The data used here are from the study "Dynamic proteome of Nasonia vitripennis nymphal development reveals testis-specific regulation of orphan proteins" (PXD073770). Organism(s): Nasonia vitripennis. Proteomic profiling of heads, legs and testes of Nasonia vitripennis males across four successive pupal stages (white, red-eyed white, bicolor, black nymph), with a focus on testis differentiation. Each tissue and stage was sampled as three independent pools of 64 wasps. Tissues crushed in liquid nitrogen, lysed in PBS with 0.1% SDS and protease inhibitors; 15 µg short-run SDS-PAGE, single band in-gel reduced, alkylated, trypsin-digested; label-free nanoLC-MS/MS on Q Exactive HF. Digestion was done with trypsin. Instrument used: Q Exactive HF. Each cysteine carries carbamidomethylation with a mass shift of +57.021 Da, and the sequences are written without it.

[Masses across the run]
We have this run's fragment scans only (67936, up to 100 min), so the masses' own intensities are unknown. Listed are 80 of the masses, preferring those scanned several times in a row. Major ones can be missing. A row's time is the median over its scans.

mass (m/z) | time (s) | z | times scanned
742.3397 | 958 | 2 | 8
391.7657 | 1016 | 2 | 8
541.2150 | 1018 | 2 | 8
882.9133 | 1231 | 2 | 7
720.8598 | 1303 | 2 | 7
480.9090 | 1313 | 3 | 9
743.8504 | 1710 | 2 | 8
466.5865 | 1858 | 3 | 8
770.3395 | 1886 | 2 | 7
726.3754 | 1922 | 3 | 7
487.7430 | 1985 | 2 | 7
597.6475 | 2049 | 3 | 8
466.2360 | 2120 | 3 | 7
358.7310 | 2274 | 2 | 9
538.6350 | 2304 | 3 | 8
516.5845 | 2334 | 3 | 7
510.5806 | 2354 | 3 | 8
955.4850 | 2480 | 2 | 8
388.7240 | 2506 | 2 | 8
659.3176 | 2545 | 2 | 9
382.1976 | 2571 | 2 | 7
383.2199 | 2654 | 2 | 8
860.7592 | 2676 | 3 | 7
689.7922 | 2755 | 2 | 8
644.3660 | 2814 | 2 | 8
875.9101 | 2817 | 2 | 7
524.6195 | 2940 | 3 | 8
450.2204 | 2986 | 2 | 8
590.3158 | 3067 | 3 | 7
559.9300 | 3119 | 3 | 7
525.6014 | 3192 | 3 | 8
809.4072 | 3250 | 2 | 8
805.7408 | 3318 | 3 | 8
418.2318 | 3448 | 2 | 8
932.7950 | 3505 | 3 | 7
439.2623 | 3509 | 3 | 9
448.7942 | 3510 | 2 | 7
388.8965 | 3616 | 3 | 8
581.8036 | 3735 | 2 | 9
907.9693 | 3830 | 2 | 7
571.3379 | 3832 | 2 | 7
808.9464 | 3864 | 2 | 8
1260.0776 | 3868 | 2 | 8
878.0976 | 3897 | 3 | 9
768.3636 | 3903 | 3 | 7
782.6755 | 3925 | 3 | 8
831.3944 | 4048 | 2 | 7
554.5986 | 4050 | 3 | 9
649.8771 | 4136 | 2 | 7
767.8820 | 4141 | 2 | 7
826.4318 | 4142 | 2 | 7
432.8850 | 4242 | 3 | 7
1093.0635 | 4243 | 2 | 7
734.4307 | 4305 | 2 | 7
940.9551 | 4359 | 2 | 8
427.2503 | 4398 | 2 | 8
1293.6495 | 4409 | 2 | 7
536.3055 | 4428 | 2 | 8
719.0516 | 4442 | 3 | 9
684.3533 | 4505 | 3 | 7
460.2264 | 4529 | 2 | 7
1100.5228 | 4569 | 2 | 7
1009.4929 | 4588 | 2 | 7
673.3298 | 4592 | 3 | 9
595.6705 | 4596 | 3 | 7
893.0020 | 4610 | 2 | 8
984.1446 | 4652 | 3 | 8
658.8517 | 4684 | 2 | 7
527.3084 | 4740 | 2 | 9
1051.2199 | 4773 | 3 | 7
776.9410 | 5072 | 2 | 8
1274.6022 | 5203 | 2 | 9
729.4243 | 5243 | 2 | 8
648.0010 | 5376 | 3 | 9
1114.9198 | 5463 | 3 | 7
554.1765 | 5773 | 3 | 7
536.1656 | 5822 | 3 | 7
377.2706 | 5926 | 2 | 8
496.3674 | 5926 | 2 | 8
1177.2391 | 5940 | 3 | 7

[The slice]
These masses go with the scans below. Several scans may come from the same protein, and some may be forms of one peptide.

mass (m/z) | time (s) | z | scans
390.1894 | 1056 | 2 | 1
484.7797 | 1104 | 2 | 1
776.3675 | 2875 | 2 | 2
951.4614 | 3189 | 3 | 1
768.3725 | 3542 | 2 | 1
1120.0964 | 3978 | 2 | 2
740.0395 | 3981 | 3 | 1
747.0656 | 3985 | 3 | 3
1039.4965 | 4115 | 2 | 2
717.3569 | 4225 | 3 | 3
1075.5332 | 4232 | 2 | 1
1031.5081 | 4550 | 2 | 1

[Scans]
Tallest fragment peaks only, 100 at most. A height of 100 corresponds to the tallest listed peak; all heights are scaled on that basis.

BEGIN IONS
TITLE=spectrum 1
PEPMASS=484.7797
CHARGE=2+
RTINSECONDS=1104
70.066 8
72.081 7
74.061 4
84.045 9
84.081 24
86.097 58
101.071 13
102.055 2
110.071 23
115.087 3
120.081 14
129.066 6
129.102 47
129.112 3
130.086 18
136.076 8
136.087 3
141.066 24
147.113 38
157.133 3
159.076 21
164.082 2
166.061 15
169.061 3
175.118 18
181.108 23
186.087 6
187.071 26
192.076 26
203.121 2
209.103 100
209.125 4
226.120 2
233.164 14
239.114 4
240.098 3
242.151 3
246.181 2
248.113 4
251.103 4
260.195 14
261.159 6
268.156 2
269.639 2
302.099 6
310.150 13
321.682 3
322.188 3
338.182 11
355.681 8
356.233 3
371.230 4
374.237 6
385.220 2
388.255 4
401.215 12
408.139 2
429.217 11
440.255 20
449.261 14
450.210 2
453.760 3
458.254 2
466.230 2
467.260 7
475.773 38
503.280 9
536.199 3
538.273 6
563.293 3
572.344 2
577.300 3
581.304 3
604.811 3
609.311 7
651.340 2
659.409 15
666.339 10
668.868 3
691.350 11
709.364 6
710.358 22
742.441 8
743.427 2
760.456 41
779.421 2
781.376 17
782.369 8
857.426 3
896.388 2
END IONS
Peptide matches:
1) AHTGTLQLK (high)
Source protein: non-specific serine/threonine protein kinase (A0A7M7T6N7)
Interpreted peaks: 74.061 -> imm T; 84.045 -> imm Q-NH3; 84.081 -> imm K-NH3; 86.097 -> imm L/I; 101.071 -> imm Q; 110.071 -> imm H; 129.102 -> y1-H2O; 130.086 -> y1-NH3; 141.066 -> int TG-H2O; 147.113 -> y1; 159.076 -> int TG; 181.108 -> a2; 209.103 -> b2; 239.114 -> int HT; 242.151 -> int LQ; 260.195 -> y2; 310.150 -> b3; 371.230 -> y3-NH3; 388.255 -> y3; 440.255 -> y8-H2O++; 449.261 -> y8++; 450.210 -> b5-H2O; 475.773 -> precursor-H2O++; 563.293 -> b6-H2O; 581.304 -> b6; 659.409 -> y6; 691.350 -> b7-H2O; 709.364 -> b7; 742.441 -> y7-H2O; 743.427 -> y7-NH3; 760.456 -> y7
Probable co-eluting peptide: IFTAHPER/2 at m/z 485.76, with 175.118 -> y1; 261.159 -> b2; 401.215 -> y3; 538.273 -> y4; 609.311 -> y5; 710.358 -> y6; 857.426 -> y7

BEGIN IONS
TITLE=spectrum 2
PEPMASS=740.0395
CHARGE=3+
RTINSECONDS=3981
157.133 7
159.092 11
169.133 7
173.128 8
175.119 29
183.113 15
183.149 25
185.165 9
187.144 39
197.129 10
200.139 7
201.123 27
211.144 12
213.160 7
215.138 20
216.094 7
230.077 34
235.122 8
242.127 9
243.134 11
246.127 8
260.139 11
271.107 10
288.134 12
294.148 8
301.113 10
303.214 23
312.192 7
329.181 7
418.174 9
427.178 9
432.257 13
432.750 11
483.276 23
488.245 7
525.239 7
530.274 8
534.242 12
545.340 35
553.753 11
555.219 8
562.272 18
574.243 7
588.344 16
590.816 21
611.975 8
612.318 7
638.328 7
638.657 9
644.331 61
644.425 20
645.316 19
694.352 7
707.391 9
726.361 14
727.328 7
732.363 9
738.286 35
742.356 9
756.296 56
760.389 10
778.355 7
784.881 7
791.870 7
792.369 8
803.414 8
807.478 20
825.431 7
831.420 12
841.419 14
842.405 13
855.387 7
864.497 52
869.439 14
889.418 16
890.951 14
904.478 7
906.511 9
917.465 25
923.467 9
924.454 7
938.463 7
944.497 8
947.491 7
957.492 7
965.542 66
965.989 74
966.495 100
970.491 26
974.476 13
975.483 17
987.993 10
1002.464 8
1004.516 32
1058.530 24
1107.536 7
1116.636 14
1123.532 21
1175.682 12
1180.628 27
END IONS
Peptide matches:
1) WTPPMNDGGSPITGYVIEKR (high)
Source protein: non-specific serine/threonine protein kinase (A0A7M7T6N7)
Interpreted peaks: 159.092 -> imm W; 175.119 -> y1; 230.077 -> int DGG; 260.139 -> a2; 288.134 -> b2; 303.214 -> y2; 312.192 -> int PIT; 432.257 -> y3; 432.750 -> y7++; 483.276 -> y8++; 545.340 -> y4; 555.219 -> int PPMND; 588.344 -> y10++; 611.975 -> y17+++; 644.331 -> y18+++; 727.328 -> b6; 803.414 -> y15++; 807.478 -> y6; 864.497 -> y7; 917.465 -> y17++; 965.542 -> y8; 965.989 -> y18++; 966.495 -> y18++ 13C; 1175.682 -> y10

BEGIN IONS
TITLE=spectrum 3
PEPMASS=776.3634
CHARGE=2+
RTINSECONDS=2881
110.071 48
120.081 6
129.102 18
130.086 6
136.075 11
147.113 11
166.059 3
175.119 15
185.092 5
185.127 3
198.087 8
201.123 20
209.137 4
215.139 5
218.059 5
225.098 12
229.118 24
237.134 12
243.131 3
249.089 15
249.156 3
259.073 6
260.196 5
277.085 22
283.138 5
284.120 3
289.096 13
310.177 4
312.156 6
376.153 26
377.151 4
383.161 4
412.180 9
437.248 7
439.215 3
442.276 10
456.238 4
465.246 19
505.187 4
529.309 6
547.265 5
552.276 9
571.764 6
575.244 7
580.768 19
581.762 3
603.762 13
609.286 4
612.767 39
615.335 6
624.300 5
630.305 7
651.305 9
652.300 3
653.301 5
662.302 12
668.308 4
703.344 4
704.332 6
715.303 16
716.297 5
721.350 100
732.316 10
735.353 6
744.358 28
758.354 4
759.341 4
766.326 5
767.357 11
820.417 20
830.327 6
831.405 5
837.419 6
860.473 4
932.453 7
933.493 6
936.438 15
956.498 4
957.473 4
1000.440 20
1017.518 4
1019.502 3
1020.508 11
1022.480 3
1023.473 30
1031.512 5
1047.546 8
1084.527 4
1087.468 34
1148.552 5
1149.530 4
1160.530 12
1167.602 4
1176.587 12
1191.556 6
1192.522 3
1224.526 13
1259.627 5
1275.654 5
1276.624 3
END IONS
Peptide matches:
1) M[Oxidation]EVENLVPGQEYK (fairly high)
Source protein: non-specific serine/threonine protein kinase (A0A7M7T6N7)
Interpreted peaks: 129.102 -> y1-H2O; 130.086 -> y1-NH3; 136.075 -> imm Y; 147.113 -> y1; 249.089 -> a2; 259.073 -> b2-H2O; 277.085 -> b2; 283.138 -> int PGQ; 310.177 -> y2; 312.156 -> b3-CH4SO; 376.153 -> b3; 412.180 -> int PGQE; 439.215 -> y3; 575.244 -> int PGQEY; 624.300 -> y5; 703.344 -> y6-H2O; 721.350 -> y6; 732.316 -> b6; 767.357 -> precursor-H2O++; 820.417 -> y7; 933.493 -> y8; 1047.546 -> y9; 1176.587 -> y10; 1275.654 -> y11

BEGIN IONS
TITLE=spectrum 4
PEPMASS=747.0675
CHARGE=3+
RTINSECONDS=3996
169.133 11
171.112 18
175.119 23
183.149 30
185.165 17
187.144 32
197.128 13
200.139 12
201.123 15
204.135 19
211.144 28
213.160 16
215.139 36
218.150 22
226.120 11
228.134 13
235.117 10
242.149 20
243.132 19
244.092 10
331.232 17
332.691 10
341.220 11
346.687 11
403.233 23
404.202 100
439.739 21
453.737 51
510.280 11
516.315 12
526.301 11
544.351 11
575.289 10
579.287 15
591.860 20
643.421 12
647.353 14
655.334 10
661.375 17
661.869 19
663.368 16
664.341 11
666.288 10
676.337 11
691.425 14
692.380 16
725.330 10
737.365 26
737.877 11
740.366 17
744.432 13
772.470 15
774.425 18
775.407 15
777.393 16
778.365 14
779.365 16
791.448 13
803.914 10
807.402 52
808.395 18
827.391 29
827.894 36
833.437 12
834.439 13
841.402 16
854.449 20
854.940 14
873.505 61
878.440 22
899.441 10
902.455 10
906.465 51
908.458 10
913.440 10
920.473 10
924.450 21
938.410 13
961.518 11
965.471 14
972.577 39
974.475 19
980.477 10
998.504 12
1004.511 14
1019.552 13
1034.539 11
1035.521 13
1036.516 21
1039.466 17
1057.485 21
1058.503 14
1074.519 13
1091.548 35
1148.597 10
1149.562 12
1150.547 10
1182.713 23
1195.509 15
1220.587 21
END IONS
Peptide matches:
1) VAAVNAEGESEPLVTEQAIIAK (high)
Source protein: non-specific serine/threonine protein kinase (A0A7M7T6N7)
Interpreted peaks: 171.112 -> b2; 200.139 -> y2-H2O; 201.123 -> y2-NH3; 218.150 -> y2; 242.149 -> b3; 331.232 -> y3; 341.220 -> b4; 526.301 -> b6; 591.860 -> y11++; 643.421 -> y6; 655.334 -> b7; 772.470 -> y7; 841.402 -> b9; 873.505 -> y8; 972.577 -> y9; 1039.466 -> b11-H2O; 1057.485 -> b11; 1182.713 -> y11

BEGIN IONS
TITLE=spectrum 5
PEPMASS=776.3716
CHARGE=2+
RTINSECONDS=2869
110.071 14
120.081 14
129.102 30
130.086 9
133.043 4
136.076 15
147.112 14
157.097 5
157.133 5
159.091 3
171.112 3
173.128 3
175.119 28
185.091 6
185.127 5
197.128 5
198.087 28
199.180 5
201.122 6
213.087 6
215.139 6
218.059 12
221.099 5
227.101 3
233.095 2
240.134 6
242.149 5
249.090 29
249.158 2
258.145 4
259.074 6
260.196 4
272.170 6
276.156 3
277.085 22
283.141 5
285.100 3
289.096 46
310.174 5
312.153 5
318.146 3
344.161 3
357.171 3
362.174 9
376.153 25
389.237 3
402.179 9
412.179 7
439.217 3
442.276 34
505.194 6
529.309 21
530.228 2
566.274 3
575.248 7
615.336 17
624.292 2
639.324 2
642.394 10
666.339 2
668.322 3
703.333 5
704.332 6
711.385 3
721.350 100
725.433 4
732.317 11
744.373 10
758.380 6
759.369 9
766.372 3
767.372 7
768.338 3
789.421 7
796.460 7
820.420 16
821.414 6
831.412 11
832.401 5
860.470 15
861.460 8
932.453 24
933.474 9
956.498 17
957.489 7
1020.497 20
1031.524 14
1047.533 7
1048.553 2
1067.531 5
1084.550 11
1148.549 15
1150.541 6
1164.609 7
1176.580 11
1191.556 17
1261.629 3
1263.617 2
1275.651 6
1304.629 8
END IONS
The same precursor as scan 3 and at about the same time. The peaks in common include scan 3's y2, y3, y5, y6, y7, y9, y10 and y11.
Peptide matches:
1) M[Oxidation]EVENLVPGQEYK (high)
Source protein: non-specific serine/threonine protein kinase (A0A7M7T6N7)
Interpreted peaks: 129.102 -> y1-H2O; 130.086 -> y1-NH3; 136.076 -> imm Y; 147.112 -> y1; 213.087 -> b2-CH4SO; 249.090 -> a2; 259.074 -> b2-H2O; 277.085 -> b2; 283.141 -> int PGQ; 310.174 -> y2; 312.153 -> b3-CH4SO; 376.153 -> b3; 412.179 -> int PGQE; 439.217 -> y3; 505.194 -> b4; 624.292 -> y5; 668.322 -> b6-CH4SO; 703.333 -> y6-H2O; 704.332 -> y6-NH3; 721.350 -> y6; 732.317 -> b6; 744.373 -> precursor-CH4SO++; 767.372 -> precursor-H2O++; 820.420 -> y7; 1047.533 -> y9; 1176.580 -> y10; 1275.651 -> y11
Probable co-eluting peptide: GCALQCAM[Oxidation]LSPAVR/2 at m/z 775.37, with 175.119 -> y1; 218.059 -> b2; 289.096 -> b3; 402.179 -> b4; 442.276 -> y4; 529.309 -> y5; 642.394 -> y6; 789.421 -> y7; 1020.497 -> y9; 1148.549 -> y10; 1261.629 -> y11

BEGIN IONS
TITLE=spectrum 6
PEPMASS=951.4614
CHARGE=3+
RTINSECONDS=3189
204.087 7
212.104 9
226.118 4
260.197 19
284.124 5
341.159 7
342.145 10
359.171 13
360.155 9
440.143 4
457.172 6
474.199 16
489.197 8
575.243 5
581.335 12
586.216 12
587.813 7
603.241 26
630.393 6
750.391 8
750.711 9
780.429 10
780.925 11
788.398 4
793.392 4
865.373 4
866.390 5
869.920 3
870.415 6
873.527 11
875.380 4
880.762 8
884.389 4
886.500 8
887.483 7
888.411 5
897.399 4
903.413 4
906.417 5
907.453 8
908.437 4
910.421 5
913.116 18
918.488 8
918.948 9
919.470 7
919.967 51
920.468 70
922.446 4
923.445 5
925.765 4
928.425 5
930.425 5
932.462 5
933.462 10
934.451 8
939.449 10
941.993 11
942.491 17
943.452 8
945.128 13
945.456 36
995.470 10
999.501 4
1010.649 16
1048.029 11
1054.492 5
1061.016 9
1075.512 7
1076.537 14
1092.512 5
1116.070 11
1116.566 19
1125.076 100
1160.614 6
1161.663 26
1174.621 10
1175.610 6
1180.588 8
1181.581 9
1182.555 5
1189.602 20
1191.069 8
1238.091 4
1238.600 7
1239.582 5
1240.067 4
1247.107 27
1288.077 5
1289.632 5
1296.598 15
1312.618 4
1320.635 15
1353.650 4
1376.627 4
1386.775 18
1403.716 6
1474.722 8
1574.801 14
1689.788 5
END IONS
Peptide matches:
1) NPFDEPGPPGRPEATDWDKDRVDLK as its M+1 isotope (high)
Source protein: non-specific serine/threonine protein kinase (A0A7M7T6N7)
Interpreted peaks: 212.104 -> b2; 260.197 -> y2; 284.124 -> int EPG; 341.159 -> b3-H2O; 342.145 -> b3-NH3; 359.171 -> b3; 360.155 -> int PFD; 457.172 -> b4-NH3; 474.199 -> b4; 489.197 -> int PFDE; 575.243 -> a5; 586.216 -> b5-NH3; 587.813 -> y9++; 603.241 -> b5; 630.393 -> y5; 873.527 -> y7; 880.762 -> y23+++; 913.116 -> y24+++; 945.128 -> precursor-H2O+++; 945.456 -> precursor-NH3+++; 999.501 -> y17++; 1048.029 -> y18++; 1076.537 -> y19++; 1116.070 -> y20-H2O++; 1116.566 -> y20-NH3++; 1125.076 -> y20++; 1174.621 -> y9; 1180.588 -> y21-H2O++; 1189.602 -> y21++; 1238.091 -> y22-H2O++; 1238.600 -> y22-NH3++; 1247.107 -> y22++; 1288.077 -> b23-NH3++; 1289.632 -> y10; 1296.598 -> b23++; 1320.635 -> y23++

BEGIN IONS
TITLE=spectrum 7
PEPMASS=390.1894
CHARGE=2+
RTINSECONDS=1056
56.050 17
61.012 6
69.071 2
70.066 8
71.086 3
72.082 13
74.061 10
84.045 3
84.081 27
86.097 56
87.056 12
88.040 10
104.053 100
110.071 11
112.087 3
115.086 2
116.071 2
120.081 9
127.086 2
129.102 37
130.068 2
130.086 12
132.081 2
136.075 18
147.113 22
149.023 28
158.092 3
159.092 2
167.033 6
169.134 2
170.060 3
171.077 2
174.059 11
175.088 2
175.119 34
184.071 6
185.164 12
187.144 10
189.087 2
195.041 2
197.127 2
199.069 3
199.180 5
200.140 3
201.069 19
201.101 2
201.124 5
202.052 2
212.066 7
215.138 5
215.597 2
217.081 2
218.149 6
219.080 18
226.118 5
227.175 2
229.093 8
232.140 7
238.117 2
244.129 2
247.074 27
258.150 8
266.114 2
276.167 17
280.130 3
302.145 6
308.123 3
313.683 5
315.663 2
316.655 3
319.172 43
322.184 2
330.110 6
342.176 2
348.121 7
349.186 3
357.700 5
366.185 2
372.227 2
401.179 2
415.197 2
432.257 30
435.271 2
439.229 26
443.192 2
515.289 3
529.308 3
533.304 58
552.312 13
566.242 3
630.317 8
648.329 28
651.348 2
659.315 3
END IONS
Peptide matches:
1) MDTISGR (high)
Source protein: non-specific serine/threonine protein kinase (A0A7M7T6N7)
Interpreted peaks: 74.061 -> imm T; 86.097 -> imm L/I; 88.040 -> imm D; 104.053 -> imm M; 112.087 -> imm R-NH3; 158.092 -> y1-NH3; 175.119 -> y1; 187.144 -> int TI-CO; 189.087 -> int DT-CO; 197.127 -> int TI-H2O; 201.124 -> int IS; 215.138 -> int TI; 217.081 -> int DT; 219.080 -> a2; 232.140 -> y2; 247.074 -> b2; 258.150 -> y5-H2O++; 302.145 -> y3-NH3; 315.663 -> y6-H2O++; 319.172 -> y3; 330.110 -> b3-H2O; 348.121 -> b3; 432.257 -> y4; 443.192 -> b4-H2O; 515.289 -> y5-H2O; 533.304 -> y5; 630.317 -> y6-H2O; 648.329 -> y6

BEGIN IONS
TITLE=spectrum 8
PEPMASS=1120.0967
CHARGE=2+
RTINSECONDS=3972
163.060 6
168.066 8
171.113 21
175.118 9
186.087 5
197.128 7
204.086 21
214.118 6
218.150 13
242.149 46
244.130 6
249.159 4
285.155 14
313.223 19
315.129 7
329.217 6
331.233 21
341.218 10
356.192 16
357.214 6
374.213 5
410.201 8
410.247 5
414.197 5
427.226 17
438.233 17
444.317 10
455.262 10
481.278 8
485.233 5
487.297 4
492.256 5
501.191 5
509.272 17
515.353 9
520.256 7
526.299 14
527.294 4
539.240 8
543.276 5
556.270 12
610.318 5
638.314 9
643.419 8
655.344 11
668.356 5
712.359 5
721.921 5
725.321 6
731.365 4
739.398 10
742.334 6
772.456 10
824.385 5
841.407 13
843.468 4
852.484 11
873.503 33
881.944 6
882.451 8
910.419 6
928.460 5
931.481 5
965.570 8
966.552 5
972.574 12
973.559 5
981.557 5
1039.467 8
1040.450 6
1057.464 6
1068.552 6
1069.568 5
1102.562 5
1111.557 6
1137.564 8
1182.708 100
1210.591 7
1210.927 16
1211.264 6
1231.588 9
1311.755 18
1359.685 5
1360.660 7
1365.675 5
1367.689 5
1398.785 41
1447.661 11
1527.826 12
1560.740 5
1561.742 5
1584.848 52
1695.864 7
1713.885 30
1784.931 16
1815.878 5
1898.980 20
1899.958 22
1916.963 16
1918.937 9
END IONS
Same neutral mass as scan 4, in a different charge state and at about the same time. The peaks in common include scan 4's b9, y2, y3, y6, y7, y8, y9 and y11.
Peptide matches:
1) VAAVNAEGESEPLVTEQAIIAK (high)
Source protein: non-specific serine/threonine protein kinase (A0A7M7T6N7)
Interpreted peaks: 171.113 -> b2; 186.087 -> int NA; 214.118 -> int VN; 218.150 -> y2; 242.149 -> b3; 285.155 -> int AVN; 313.223 -> y3-H2O; 315.129 -> int NAE; 331.233 -> y3; 341.218 -> b4; 356.192 -> int AAVN; 414.197 -> int VNAE; 438.233 -> b5-NH3; 444.317 -> y4; 455.262 -> b5; 509.272 -> b6-NH3; 515.353 -> y5; 526.299 -> b6; 638.314 -> b7-NH3; 643.419 -> y6; 655.344 -> b7; 712.359 -> b8; 772.456 -> y7; 824.385 -> b9-NH3; 841.407 -> b9; 873.503 -> y8; 910.419 -> b10-H2O; 972.574 -> y9; 1039.467 -> b11-H2O; 1040.450 -> b11-NH3; 1182.708 -> y11; 1311.755 -> y12; 1398.785 -> y13; 1527.826 -> y14; 1584.848 -> y15; 1695.864 -> y16-H2O; 1713.885 -> y16; 1784.931 -> y17; 1898.980 -> y18

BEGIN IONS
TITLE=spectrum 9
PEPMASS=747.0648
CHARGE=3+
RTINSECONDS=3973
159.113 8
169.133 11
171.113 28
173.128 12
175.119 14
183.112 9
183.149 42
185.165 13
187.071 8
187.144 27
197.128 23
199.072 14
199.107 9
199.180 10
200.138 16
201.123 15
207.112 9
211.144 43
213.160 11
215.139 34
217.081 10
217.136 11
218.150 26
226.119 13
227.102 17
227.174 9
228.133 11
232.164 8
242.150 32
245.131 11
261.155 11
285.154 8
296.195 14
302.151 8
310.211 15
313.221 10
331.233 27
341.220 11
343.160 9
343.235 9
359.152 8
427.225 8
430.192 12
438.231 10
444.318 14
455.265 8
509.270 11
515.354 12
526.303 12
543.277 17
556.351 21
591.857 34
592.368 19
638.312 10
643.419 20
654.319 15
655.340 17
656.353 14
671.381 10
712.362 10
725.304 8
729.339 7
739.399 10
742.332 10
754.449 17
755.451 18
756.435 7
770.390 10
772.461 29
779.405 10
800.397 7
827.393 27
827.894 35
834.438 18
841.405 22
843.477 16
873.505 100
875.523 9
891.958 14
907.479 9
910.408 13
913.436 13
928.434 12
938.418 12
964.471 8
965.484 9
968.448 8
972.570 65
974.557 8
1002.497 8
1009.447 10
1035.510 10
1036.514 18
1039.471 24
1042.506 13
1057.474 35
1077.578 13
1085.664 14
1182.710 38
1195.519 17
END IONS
Same neutral mass as scan 8, at another charge and at about the same time. Recurring here: scan 8's y3, y4, y5, y6, y7, y8, y9 and y11.
Peptide matches:
1) VAAVNAEGESEPLVTEQAIIAK (high)
Source protein: non-specific serine/threonine protein kinase (A0A7M7T6N7)
Interpreted peaks: 171.113 -> b2; 200.138 -> y2-H2O; 201.123 -> y2-NH3; 218.150 -> y2; 242.150 -> b3; 285.154 -> int AVN; 310.211 -> int PLV; 313.221 -> y3-H2O; 331.233 -> y3; 341.220 -> b4; 430.192 -> int TEQA; 438.231 -> b5-NH3; 444.318 -> y4; 455.265 -> b5; 509.270 -> b6-NH3; 515.354 -> y5; 526.303 -> b6; 591.857 -> y11++; 638.312 -> b7-NH3; 643.419 -> y6; 655.340 -> b7; 712.362 -> b8; 754.449 -> y7-H2O; 772.461 -> y7; 841.405 -> b9; 873.505 -> y8; 928.434 -> b10; 972.570 -> y9; 1039.471 -> b11-H2O; 1057.474 -> b11; 1085.664 -> y10; 1182.710 -> y11

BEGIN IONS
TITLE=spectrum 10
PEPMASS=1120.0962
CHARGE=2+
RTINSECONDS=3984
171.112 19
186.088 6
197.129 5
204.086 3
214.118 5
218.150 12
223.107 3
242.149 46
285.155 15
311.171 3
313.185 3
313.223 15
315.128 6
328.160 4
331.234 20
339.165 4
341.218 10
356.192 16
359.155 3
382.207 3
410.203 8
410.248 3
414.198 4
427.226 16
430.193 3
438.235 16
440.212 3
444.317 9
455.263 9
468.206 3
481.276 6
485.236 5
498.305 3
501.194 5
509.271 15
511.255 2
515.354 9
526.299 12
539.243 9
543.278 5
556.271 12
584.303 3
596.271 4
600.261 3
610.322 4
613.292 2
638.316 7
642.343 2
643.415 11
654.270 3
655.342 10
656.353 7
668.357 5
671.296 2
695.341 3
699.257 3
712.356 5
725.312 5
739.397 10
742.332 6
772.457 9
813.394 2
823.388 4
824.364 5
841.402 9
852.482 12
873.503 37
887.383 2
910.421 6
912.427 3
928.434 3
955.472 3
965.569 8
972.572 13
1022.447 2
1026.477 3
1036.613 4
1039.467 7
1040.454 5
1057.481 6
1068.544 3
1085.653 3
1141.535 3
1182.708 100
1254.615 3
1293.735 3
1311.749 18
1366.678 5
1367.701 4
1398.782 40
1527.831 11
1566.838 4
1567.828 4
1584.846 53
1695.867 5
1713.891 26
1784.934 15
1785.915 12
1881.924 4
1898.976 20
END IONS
Same precursor as scan 8 and at about the same time. The peaks in common include scan 8's y11, y12, y13, y14, y15, y16, y17 and y18.
Peptide matches:
1) VAAVNAEGESEPLVTEQAIIAK (high)
Source protein: non-specific serine/threonine protein kinase (A0A7M7T6N7)
Interpreted peaks: 171.112 -> b2; 186.088 -> int NA; 214.118 -> int VN; 218.150 -> y2; 242.149 -> b3; 285.155 -> int AVN; 313.185 -> int QAI; 313.223 -> y3-H2O; 315.128 -> int NAE; 331.234 -> y3; 341.218 -> b4; 356.192 -> int AAVN; 359.155 -> int TEQ; 414.198 -> int VNAE; 430.193 -> int TEQA; 438.235 -> b5-NH3; 444.317 -> y4; 455.263 -> b5; 498.305 -> a6; 509.271 -> b6-NH3; 515.354 -> y5; 526.299 -> b6; 638.316 -> b7-NH3; 643.415 -> y6; 655.342 -> b7; 668.357 -> int PLVTEQ; 695.341 -> b8-NH3; 712.356 -> b8; 772.457 -> y7; 823.388 -> b9-H2O; 841.402 -> b9; 873.503 -> y8; 910.421 -> b10-H2O; 928.434 -> b10; 972.572 -> y9; 1039.467 -> b11-H2O; 1040.454 -> b11-NH3; 1057.481 -> b11; 1085.653 -> y10; 1182.708 -> y11; 1293.735 -> y12-H2O; 1311.749 -> y12; 1366.678 -> b14; 1398.782 -> y13; 1527.831 -> y14; 1566.838 -> y15-H2O; 1567.828 -> y15-NH3; 1584.846 -> y15; 1695.867 -> y16-H2O; 1713.891 -> y16; 1784.934 -> y17; 1881.924 -> y18-NH3; 1898.976 -> y18

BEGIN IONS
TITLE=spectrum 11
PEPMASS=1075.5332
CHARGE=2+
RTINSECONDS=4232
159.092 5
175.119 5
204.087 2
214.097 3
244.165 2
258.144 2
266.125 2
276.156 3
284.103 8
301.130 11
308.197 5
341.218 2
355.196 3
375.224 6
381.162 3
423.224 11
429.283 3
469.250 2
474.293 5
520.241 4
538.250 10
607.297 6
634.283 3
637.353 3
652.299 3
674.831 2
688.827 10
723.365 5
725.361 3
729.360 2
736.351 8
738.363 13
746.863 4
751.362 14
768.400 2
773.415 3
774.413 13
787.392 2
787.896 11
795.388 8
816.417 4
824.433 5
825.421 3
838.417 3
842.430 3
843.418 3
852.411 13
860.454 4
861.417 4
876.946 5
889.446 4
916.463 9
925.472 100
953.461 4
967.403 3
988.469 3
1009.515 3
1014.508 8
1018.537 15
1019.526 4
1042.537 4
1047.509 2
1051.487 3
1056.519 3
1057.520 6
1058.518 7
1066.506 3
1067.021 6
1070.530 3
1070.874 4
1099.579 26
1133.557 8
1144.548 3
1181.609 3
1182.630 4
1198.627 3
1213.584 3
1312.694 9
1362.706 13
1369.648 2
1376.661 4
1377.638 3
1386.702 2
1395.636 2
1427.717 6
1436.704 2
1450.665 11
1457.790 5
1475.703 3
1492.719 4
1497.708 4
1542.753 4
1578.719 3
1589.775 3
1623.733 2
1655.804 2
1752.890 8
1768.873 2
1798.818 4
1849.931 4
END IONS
Peptide matches:
1) WNPPLDDGGVPIDHYVVEK (high)
Source protein: non-specific serine/threonine protein kinase (A0A7M7T6N7)
Interpreted peaks: 159.092 -> imm W; 258.144 -> y2-H2O; 276.156 -> y2; 284.103 -> b2-NH3; 301.130 -> b2; 308.197 -> int PPL; 375.224 -> y3; 381.162 -> b3-NH3; 423.224 -> int PPLD; 474.293 -> y4; 538.250 -> int PPLDD; 637.353 -> y5; 725.361 -> int PIDHYV; 774.413 -> y6; 876.946 -> y16++; 889.446 -> y7; 916.463 -> y17-H2O++; 925.472 -> y17++; 1051.487 -> b10; 1067.021 -> precursor-NH3++; 1099.579 -> y9; 1181.609 -> y10-NH3; 1312.694 -> y12; 1376.661 -> b13; 1427.717 -> y13; 1542.753 -> y14; 1752.890 -> y16; 1849.931 -> y17

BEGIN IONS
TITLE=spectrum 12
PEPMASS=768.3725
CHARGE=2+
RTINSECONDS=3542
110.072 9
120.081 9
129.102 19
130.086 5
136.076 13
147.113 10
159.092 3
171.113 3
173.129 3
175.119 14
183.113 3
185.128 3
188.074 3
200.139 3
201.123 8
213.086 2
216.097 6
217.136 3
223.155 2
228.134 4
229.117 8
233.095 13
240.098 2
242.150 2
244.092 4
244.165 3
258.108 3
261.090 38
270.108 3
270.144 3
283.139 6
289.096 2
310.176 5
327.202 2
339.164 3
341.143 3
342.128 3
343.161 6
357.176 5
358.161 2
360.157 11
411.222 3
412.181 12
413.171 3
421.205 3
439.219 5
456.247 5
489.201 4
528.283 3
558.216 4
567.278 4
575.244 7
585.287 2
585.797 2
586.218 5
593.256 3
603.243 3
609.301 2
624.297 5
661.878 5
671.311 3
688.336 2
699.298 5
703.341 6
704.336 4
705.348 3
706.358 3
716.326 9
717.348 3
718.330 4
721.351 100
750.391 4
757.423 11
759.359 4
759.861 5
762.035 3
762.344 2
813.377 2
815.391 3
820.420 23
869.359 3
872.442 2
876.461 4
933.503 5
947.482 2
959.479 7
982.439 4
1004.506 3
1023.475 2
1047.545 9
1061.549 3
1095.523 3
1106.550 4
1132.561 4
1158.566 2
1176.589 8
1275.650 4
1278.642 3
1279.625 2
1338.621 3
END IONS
Relative to scan 3, the neutral mass is about 15.98 Da lighter. Shared peaks include that scan's y3, y5, y6, y7, y8, y9, y10 and y11. Shifted by that mass: that scan's b6 to 716.326.
Peptide matches:
1) MEVENLVPGQEYK (high)
Source protein: non-specific serine/threonine protein kinase (A0A7M7T6N7)
Interpreted peaks: 129.102 -> y1-H2O; 130.086 -> y1-NH3; 136.076 -> imm Y; 147.113 -> y1; 200.139 -> int NL-CO; 201.123 -> int EV-CO; 216.097 -> int EN-CO; 228.134 -> int NL; 229.117 -> int EV; 233.095 -> a2; 244.092 -> int EN; 261.090 -> b2; 283.139 -> int PGQ; 310.176 -> y2; 327.202 -> int NLV; 339.164 -> int ENL-H2O; 343.161 -> int VEN; 357.176 -> int ENL; 358.161 -> int EVE; 360.157 -> b3; 412.181 -> int PGQE; 421.205 -> y3-H2O; 439.219 -> y3; 456.247 -> int VENL; 489.201 -> b4; 567.278 -> y4; 575.244 -> int PGQEY; 586.218 -> b5-NH3; 603.243 -> b5; 624.297 -> y5; 688.336 -> a6; 699.298 -> b6-NH3; 703.341 -> y6-H2O; 716.326 -> b6; 721.351 -> y6; 759.861 -> precursor-NH3++; 815.391 -> b7; 820.420 -> y7; 933.503 -> y8; 1047.545 -> y9; 1176.589 -> y10; 1275.650 -> y11
Probable co-eluting peptide: QETAFSDPSDLVAR/2 at m/z 768.37, with 175.119 -> y1; 258.108 -> b2; 757.423 -> y7; 872.442 -> y8; 959.479 -> y9; 1106.550 -> y10

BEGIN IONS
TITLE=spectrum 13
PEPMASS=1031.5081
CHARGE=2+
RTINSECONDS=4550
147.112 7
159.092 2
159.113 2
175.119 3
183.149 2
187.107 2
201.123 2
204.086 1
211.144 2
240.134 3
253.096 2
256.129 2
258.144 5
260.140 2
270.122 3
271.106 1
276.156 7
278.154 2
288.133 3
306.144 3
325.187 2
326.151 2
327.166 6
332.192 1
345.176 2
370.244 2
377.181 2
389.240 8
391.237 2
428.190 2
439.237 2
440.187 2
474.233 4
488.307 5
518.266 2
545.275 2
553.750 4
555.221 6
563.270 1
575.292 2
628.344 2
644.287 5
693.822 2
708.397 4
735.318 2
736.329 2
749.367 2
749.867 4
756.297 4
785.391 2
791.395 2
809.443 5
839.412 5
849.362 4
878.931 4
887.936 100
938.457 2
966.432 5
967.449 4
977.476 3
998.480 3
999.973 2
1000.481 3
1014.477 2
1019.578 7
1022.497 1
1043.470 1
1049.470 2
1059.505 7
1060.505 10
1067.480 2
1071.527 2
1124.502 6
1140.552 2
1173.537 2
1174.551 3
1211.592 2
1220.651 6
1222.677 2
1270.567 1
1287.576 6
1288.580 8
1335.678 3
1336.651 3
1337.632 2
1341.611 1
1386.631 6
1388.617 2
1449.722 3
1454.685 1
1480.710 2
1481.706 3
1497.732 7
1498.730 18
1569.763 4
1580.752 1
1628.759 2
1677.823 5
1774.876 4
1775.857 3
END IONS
Relative to scan 2, the neutral mass is about 156.10 Da lighter. Recurring here: scan 2's b2. Shifted by that mass: scan 2's y3 to 276.156 (y2 here), y4 to 389.240 (y3 here), y7 to 708.397 (y6 here), y8 to 809.443 (y7 here), y10 to 1019.578 (y9 here).
Peptide matches:
1) WTPPMNDGGSPITGYVIEK (fairly high)
Source protein: non-specific serine/threonine protein kinase (A0A7M7T6N7)
Interpreted peaks: 147.112 -> y1; 159.092 -> imm W; 183.149 -> int PI-CO; 211.144 -> int PI; 258.144 -> y2-H2O; 260.140 -> a2; 270.122 -> b2-H2O; 276.156 -> y2; 288.133 -> b2; 326.151 -> int PPM; 389.240 -> y3; 488.307 -> y4; 555.221 -> int PPMND; 708.397 -> y6; 809.443 -> y7; 839.412 -> y16++; 878.931 -> y17-H2O++; 887.936 -> y17++; 938.457 -> y18++; 1019.578 -> y9; 1022.497 -> precursor-H2O++; 1220.651 -> y12; 1335.678 -> y13; 1449.722 -> y14; 1580.752 -> y15; 1677.823 -> y16; 1774.876 -> y17

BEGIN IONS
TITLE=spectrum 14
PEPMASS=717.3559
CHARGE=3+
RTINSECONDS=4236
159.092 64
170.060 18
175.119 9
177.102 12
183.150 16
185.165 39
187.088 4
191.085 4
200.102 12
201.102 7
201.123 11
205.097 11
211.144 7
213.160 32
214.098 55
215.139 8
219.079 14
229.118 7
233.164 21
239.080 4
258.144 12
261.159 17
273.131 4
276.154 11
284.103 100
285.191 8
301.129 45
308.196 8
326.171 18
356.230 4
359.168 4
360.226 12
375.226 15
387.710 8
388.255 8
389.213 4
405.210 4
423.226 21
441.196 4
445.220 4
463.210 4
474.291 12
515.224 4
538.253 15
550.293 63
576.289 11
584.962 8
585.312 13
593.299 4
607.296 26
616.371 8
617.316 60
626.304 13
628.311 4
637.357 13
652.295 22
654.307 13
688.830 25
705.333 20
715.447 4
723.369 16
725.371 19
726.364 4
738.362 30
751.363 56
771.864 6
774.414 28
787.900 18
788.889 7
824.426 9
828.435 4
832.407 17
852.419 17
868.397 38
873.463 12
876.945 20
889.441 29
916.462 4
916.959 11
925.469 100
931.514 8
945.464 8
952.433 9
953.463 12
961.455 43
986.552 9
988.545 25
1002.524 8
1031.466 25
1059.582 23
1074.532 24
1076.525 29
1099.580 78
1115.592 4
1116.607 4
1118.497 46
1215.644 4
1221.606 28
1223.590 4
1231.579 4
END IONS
Same neutral mass as scan 11, at another charge and at about the same time. The peaks in common include that scan's y3, y4, y5, y6, y7, y9, y16++ and y17++.
Peptide matches:
1) WNPPLDDGGVPIDHYVVEK (high)
Source protein: non-specific serine/threonine protein kinase (A0A7M7T6N7)
Interpreted peaks: 159.092 -> imm W; 258.144 -> y2-H2O; 273.131 -> a2; 276.154 -> y2; 284.103 -> b2-NH3; 301.129 -> b2; 308.196 -> int PPL; 326.171 -> int PLD; 375.226 -> y3; 387.710 -> y6++; 423.226 -> int PPLD; 441.196 -> int PLDD; 445.220 -> y7++; 474.291 -> y4; 515.224 -> int DHYV; 538.253 -> int PPLDD; 550.293 -> y9++; 584.962 -> y16+++; 617.316 -> y17+++; 637.357 -> y5; 705.333 -> b6-H2O; 771.864 -> y14++; 774.414 -> y6; 876.945 -> y16++; 889.441 -> y7; 916.462 -> y17-H2O++; 916.959 -> y17-NH3++; 925.469 -> y17++; 1002.524 -> y8; 1099.580 -> y9

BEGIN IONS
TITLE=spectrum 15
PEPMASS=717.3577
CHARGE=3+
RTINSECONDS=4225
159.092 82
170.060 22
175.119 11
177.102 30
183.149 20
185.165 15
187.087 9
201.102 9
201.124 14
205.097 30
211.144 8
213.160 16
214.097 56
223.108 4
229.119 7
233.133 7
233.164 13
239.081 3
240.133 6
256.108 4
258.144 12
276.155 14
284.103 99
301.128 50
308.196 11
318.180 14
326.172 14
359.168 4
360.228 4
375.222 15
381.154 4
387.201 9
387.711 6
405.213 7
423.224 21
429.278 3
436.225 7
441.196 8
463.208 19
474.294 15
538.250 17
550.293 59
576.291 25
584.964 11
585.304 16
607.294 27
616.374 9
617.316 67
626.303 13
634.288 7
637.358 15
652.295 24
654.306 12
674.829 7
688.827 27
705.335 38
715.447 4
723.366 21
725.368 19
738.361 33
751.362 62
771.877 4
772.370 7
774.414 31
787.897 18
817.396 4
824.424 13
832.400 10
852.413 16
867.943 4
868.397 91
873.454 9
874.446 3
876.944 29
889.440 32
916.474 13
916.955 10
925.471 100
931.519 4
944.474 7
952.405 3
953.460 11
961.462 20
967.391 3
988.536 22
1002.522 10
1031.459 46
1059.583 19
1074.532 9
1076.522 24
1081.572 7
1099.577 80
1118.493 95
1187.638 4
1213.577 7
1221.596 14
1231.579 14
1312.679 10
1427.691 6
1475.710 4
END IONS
The same neutral mass as scan 11, at another charge and at about the same time. Recurring here: that scan's y5, y6, y7, y9, y12, y13, y16++ and y17++.
Peptide matches:
1) WNPPLDDGGVPIDHYVVEK (high)
Source protein: non-specific serine/threonine protein kinase (A0A7M7T6N7)
Interpreted peaks: 159.092 -> imm W; 258.144 -> y2-H2O; 276.155 -> y2; 284.103 -> b2-NH3; 301.128 -> b2; 308.196 -> int PPL; 326.172 -> int PLD; 375.222 -> y3; 381.154 -> b3-NH3; 387.711 -> y6++; 423.224 -> int PPLD; 436.225 -> y7-H2O++; 441.196 -> int PLDD; 474.294 -> y4; 538.250 -> int PPLDD; 550.293 -> y9++; 584.964 -> y16+++; 585.304 -> y16+++ 13C; 617.316 -> y17+++; 637.358 -> y5; 705.335 -> b6-H2O; 771.877 -> y14++; 774.414 -> y6; 867.943 -> y16-H2O++; 876.944 -> y16++; 889.440 -> y7; 916.474 -> y17-H2O++; 916.955 -> y17-NH3++; 925.471 -> y17++; 952.405 -> b9; 1002.522 -> y8; 1081.572 -> y9-H2O; 1099.577 -> y9; 1312.679 -> y12; 1427.691 -> y13

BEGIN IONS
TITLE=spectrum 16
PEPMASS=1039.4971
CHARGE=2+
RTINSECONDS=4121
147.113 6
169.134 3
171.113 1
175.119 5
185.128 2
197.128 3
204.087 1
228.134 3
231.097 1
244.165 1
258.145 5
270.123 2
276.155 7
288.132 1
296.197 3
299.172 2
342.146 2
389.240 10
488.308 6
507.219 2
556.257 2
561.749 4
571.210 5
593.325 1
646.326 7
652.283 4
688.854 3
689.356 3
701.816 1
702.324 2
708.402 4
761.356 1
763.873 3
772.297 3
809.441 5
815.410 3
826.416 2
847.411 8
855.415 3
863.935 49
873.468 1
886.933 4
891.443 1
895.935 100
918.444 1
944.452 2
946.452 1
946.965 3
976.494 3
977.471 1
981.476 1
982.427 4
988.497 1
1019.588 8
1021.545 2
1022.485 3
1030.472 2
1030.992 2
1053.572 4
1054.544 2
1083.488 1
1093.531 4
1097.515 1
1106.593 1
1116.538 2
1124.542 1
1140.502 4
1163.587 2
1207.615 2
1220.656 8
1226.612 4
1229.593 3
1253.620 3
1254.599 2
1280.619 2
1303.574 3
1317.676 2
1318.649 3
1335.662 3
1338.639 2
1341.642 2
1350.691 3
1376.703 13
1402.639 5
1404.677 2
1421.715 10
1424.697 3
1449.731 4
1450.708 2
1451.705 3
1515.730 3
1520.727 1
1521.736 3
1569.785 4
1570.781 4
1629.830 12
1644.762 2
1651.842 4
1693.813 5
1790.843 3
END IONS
Relative to scan 13, the neutral mass is about 15.98 Da heavier. The peaks in common include that scan's y3, y4, y6, y7, y9, y12, y13 and y14. Shifted by that mass, divided by the ion's charge: scan 13's y16 to 1693.813, y16++ to 847.411, y17 to 1790.843, y17++ to 895.935, y18++ to 946.452.
Peptide matches:
1) WTPPM[Oxidation]NDGGSPITGYVIEK (high)
Source protein: non-specific serine/threonine protein kinase (A0A7M7T6N7)
Interpreted peaks: 147.113 -> y1; 258.145 -> y2-H2O; 270.123 -> b2-H2O; 276.155 -> y2; 288.132 -> b2; 342.146 -> int PPM[Oxidation]; 389.240 -> y3; 488.308 -> y4; 708.402 -> y6; 809.441 -> y7; 815.410 -> y16-CH4SO++; 847.411 -> y16++; 863.935 -> y17-CH4SO++; 886.933 -> y17-H2O++; 895.935 -> y17++; 946.452 -> y18++; 1019.588 -> y9; 1030.992 -> precursor-NH3++; 1106.593 -> y10; 1220.656 -> y12; 1317.676 -> y13-H2O; 1318.649 -> y13-NH3; 1335.662 -> y13; 1449.731 -> y14; 1693.813 -> y16; 1790.843 -> y17

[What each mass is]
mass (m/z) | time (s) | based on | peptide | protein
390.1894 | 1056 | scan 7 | MDTISGR | non-specific serine/threonine protein kinase (A0A7M7T6N7)
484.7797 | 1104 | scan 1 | AHTGTLQLK | non-specific serine/threonine protein kinase (A0A7M7T6N7)
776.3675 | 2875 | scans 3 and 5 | M[Oxidation]EVENLVPGQEYK | non-specific serine/threonine protein kinase (A0A7M7T6N7)
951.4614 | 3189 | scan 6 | NPFDEPGPPGRPEATDWDKDRVDLK as its M+1 isotope | non-specific serine/threonine protein kinase (A0A7M7T6N7)
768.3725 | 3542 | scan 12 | MEVENLVPGQEYK | non-specific serine/threonine protein kinase (A0A7M7T6N7)
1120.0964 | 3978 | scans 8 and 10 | VAAVNAEGESEPLVTEQAIIAK | non-specific serine/threonine protein kinase (A0A7M7T6N7)
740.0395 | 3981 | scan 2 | WTPPMNDGGSPITGYVIEKR | non-specific serine/threonine protein kinase (A0A7M7T6N7)
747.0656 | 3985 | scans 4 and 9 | VAAVNAEGESEPLVTEQAIIAK | non-specific serine/threonine protein kinase (A0A7M7T6N7)
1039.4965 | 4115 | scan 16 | WTPPM[Oxidation]NDGGSPITGYVIEK | non-specific serine/threonine protein kinase (A0A7M7T6N7)
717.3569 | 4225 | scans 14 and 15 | WNPPLDDGGVPIDHYVVEK | non-specific serine/threonine protein kinase (A0A7M7T6N7)
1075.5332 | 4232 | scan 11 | WNPPLDDGGVPIDHYVVEK | non-specific serine/threonine protein kinase (A0A7M7T6N7)
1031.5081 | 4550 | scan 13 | WTPPMNDGGSPITGYVIEK | non-specific serine/threonine protein kinase (A0A7M7T6N7)

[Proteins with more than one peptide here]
- Scans 1, 2, 3, 4, 5, 6, 7, 8, 9, 10, 11, 12, 13, 14, 15 and 16: 8 peptides of non-specific serine/threonine protein kinase (A0A7M7T6N7). These scans cover residues 4611-4619, 4660-4685, 4697-4709 and 4712-4778 of its 9453 residues.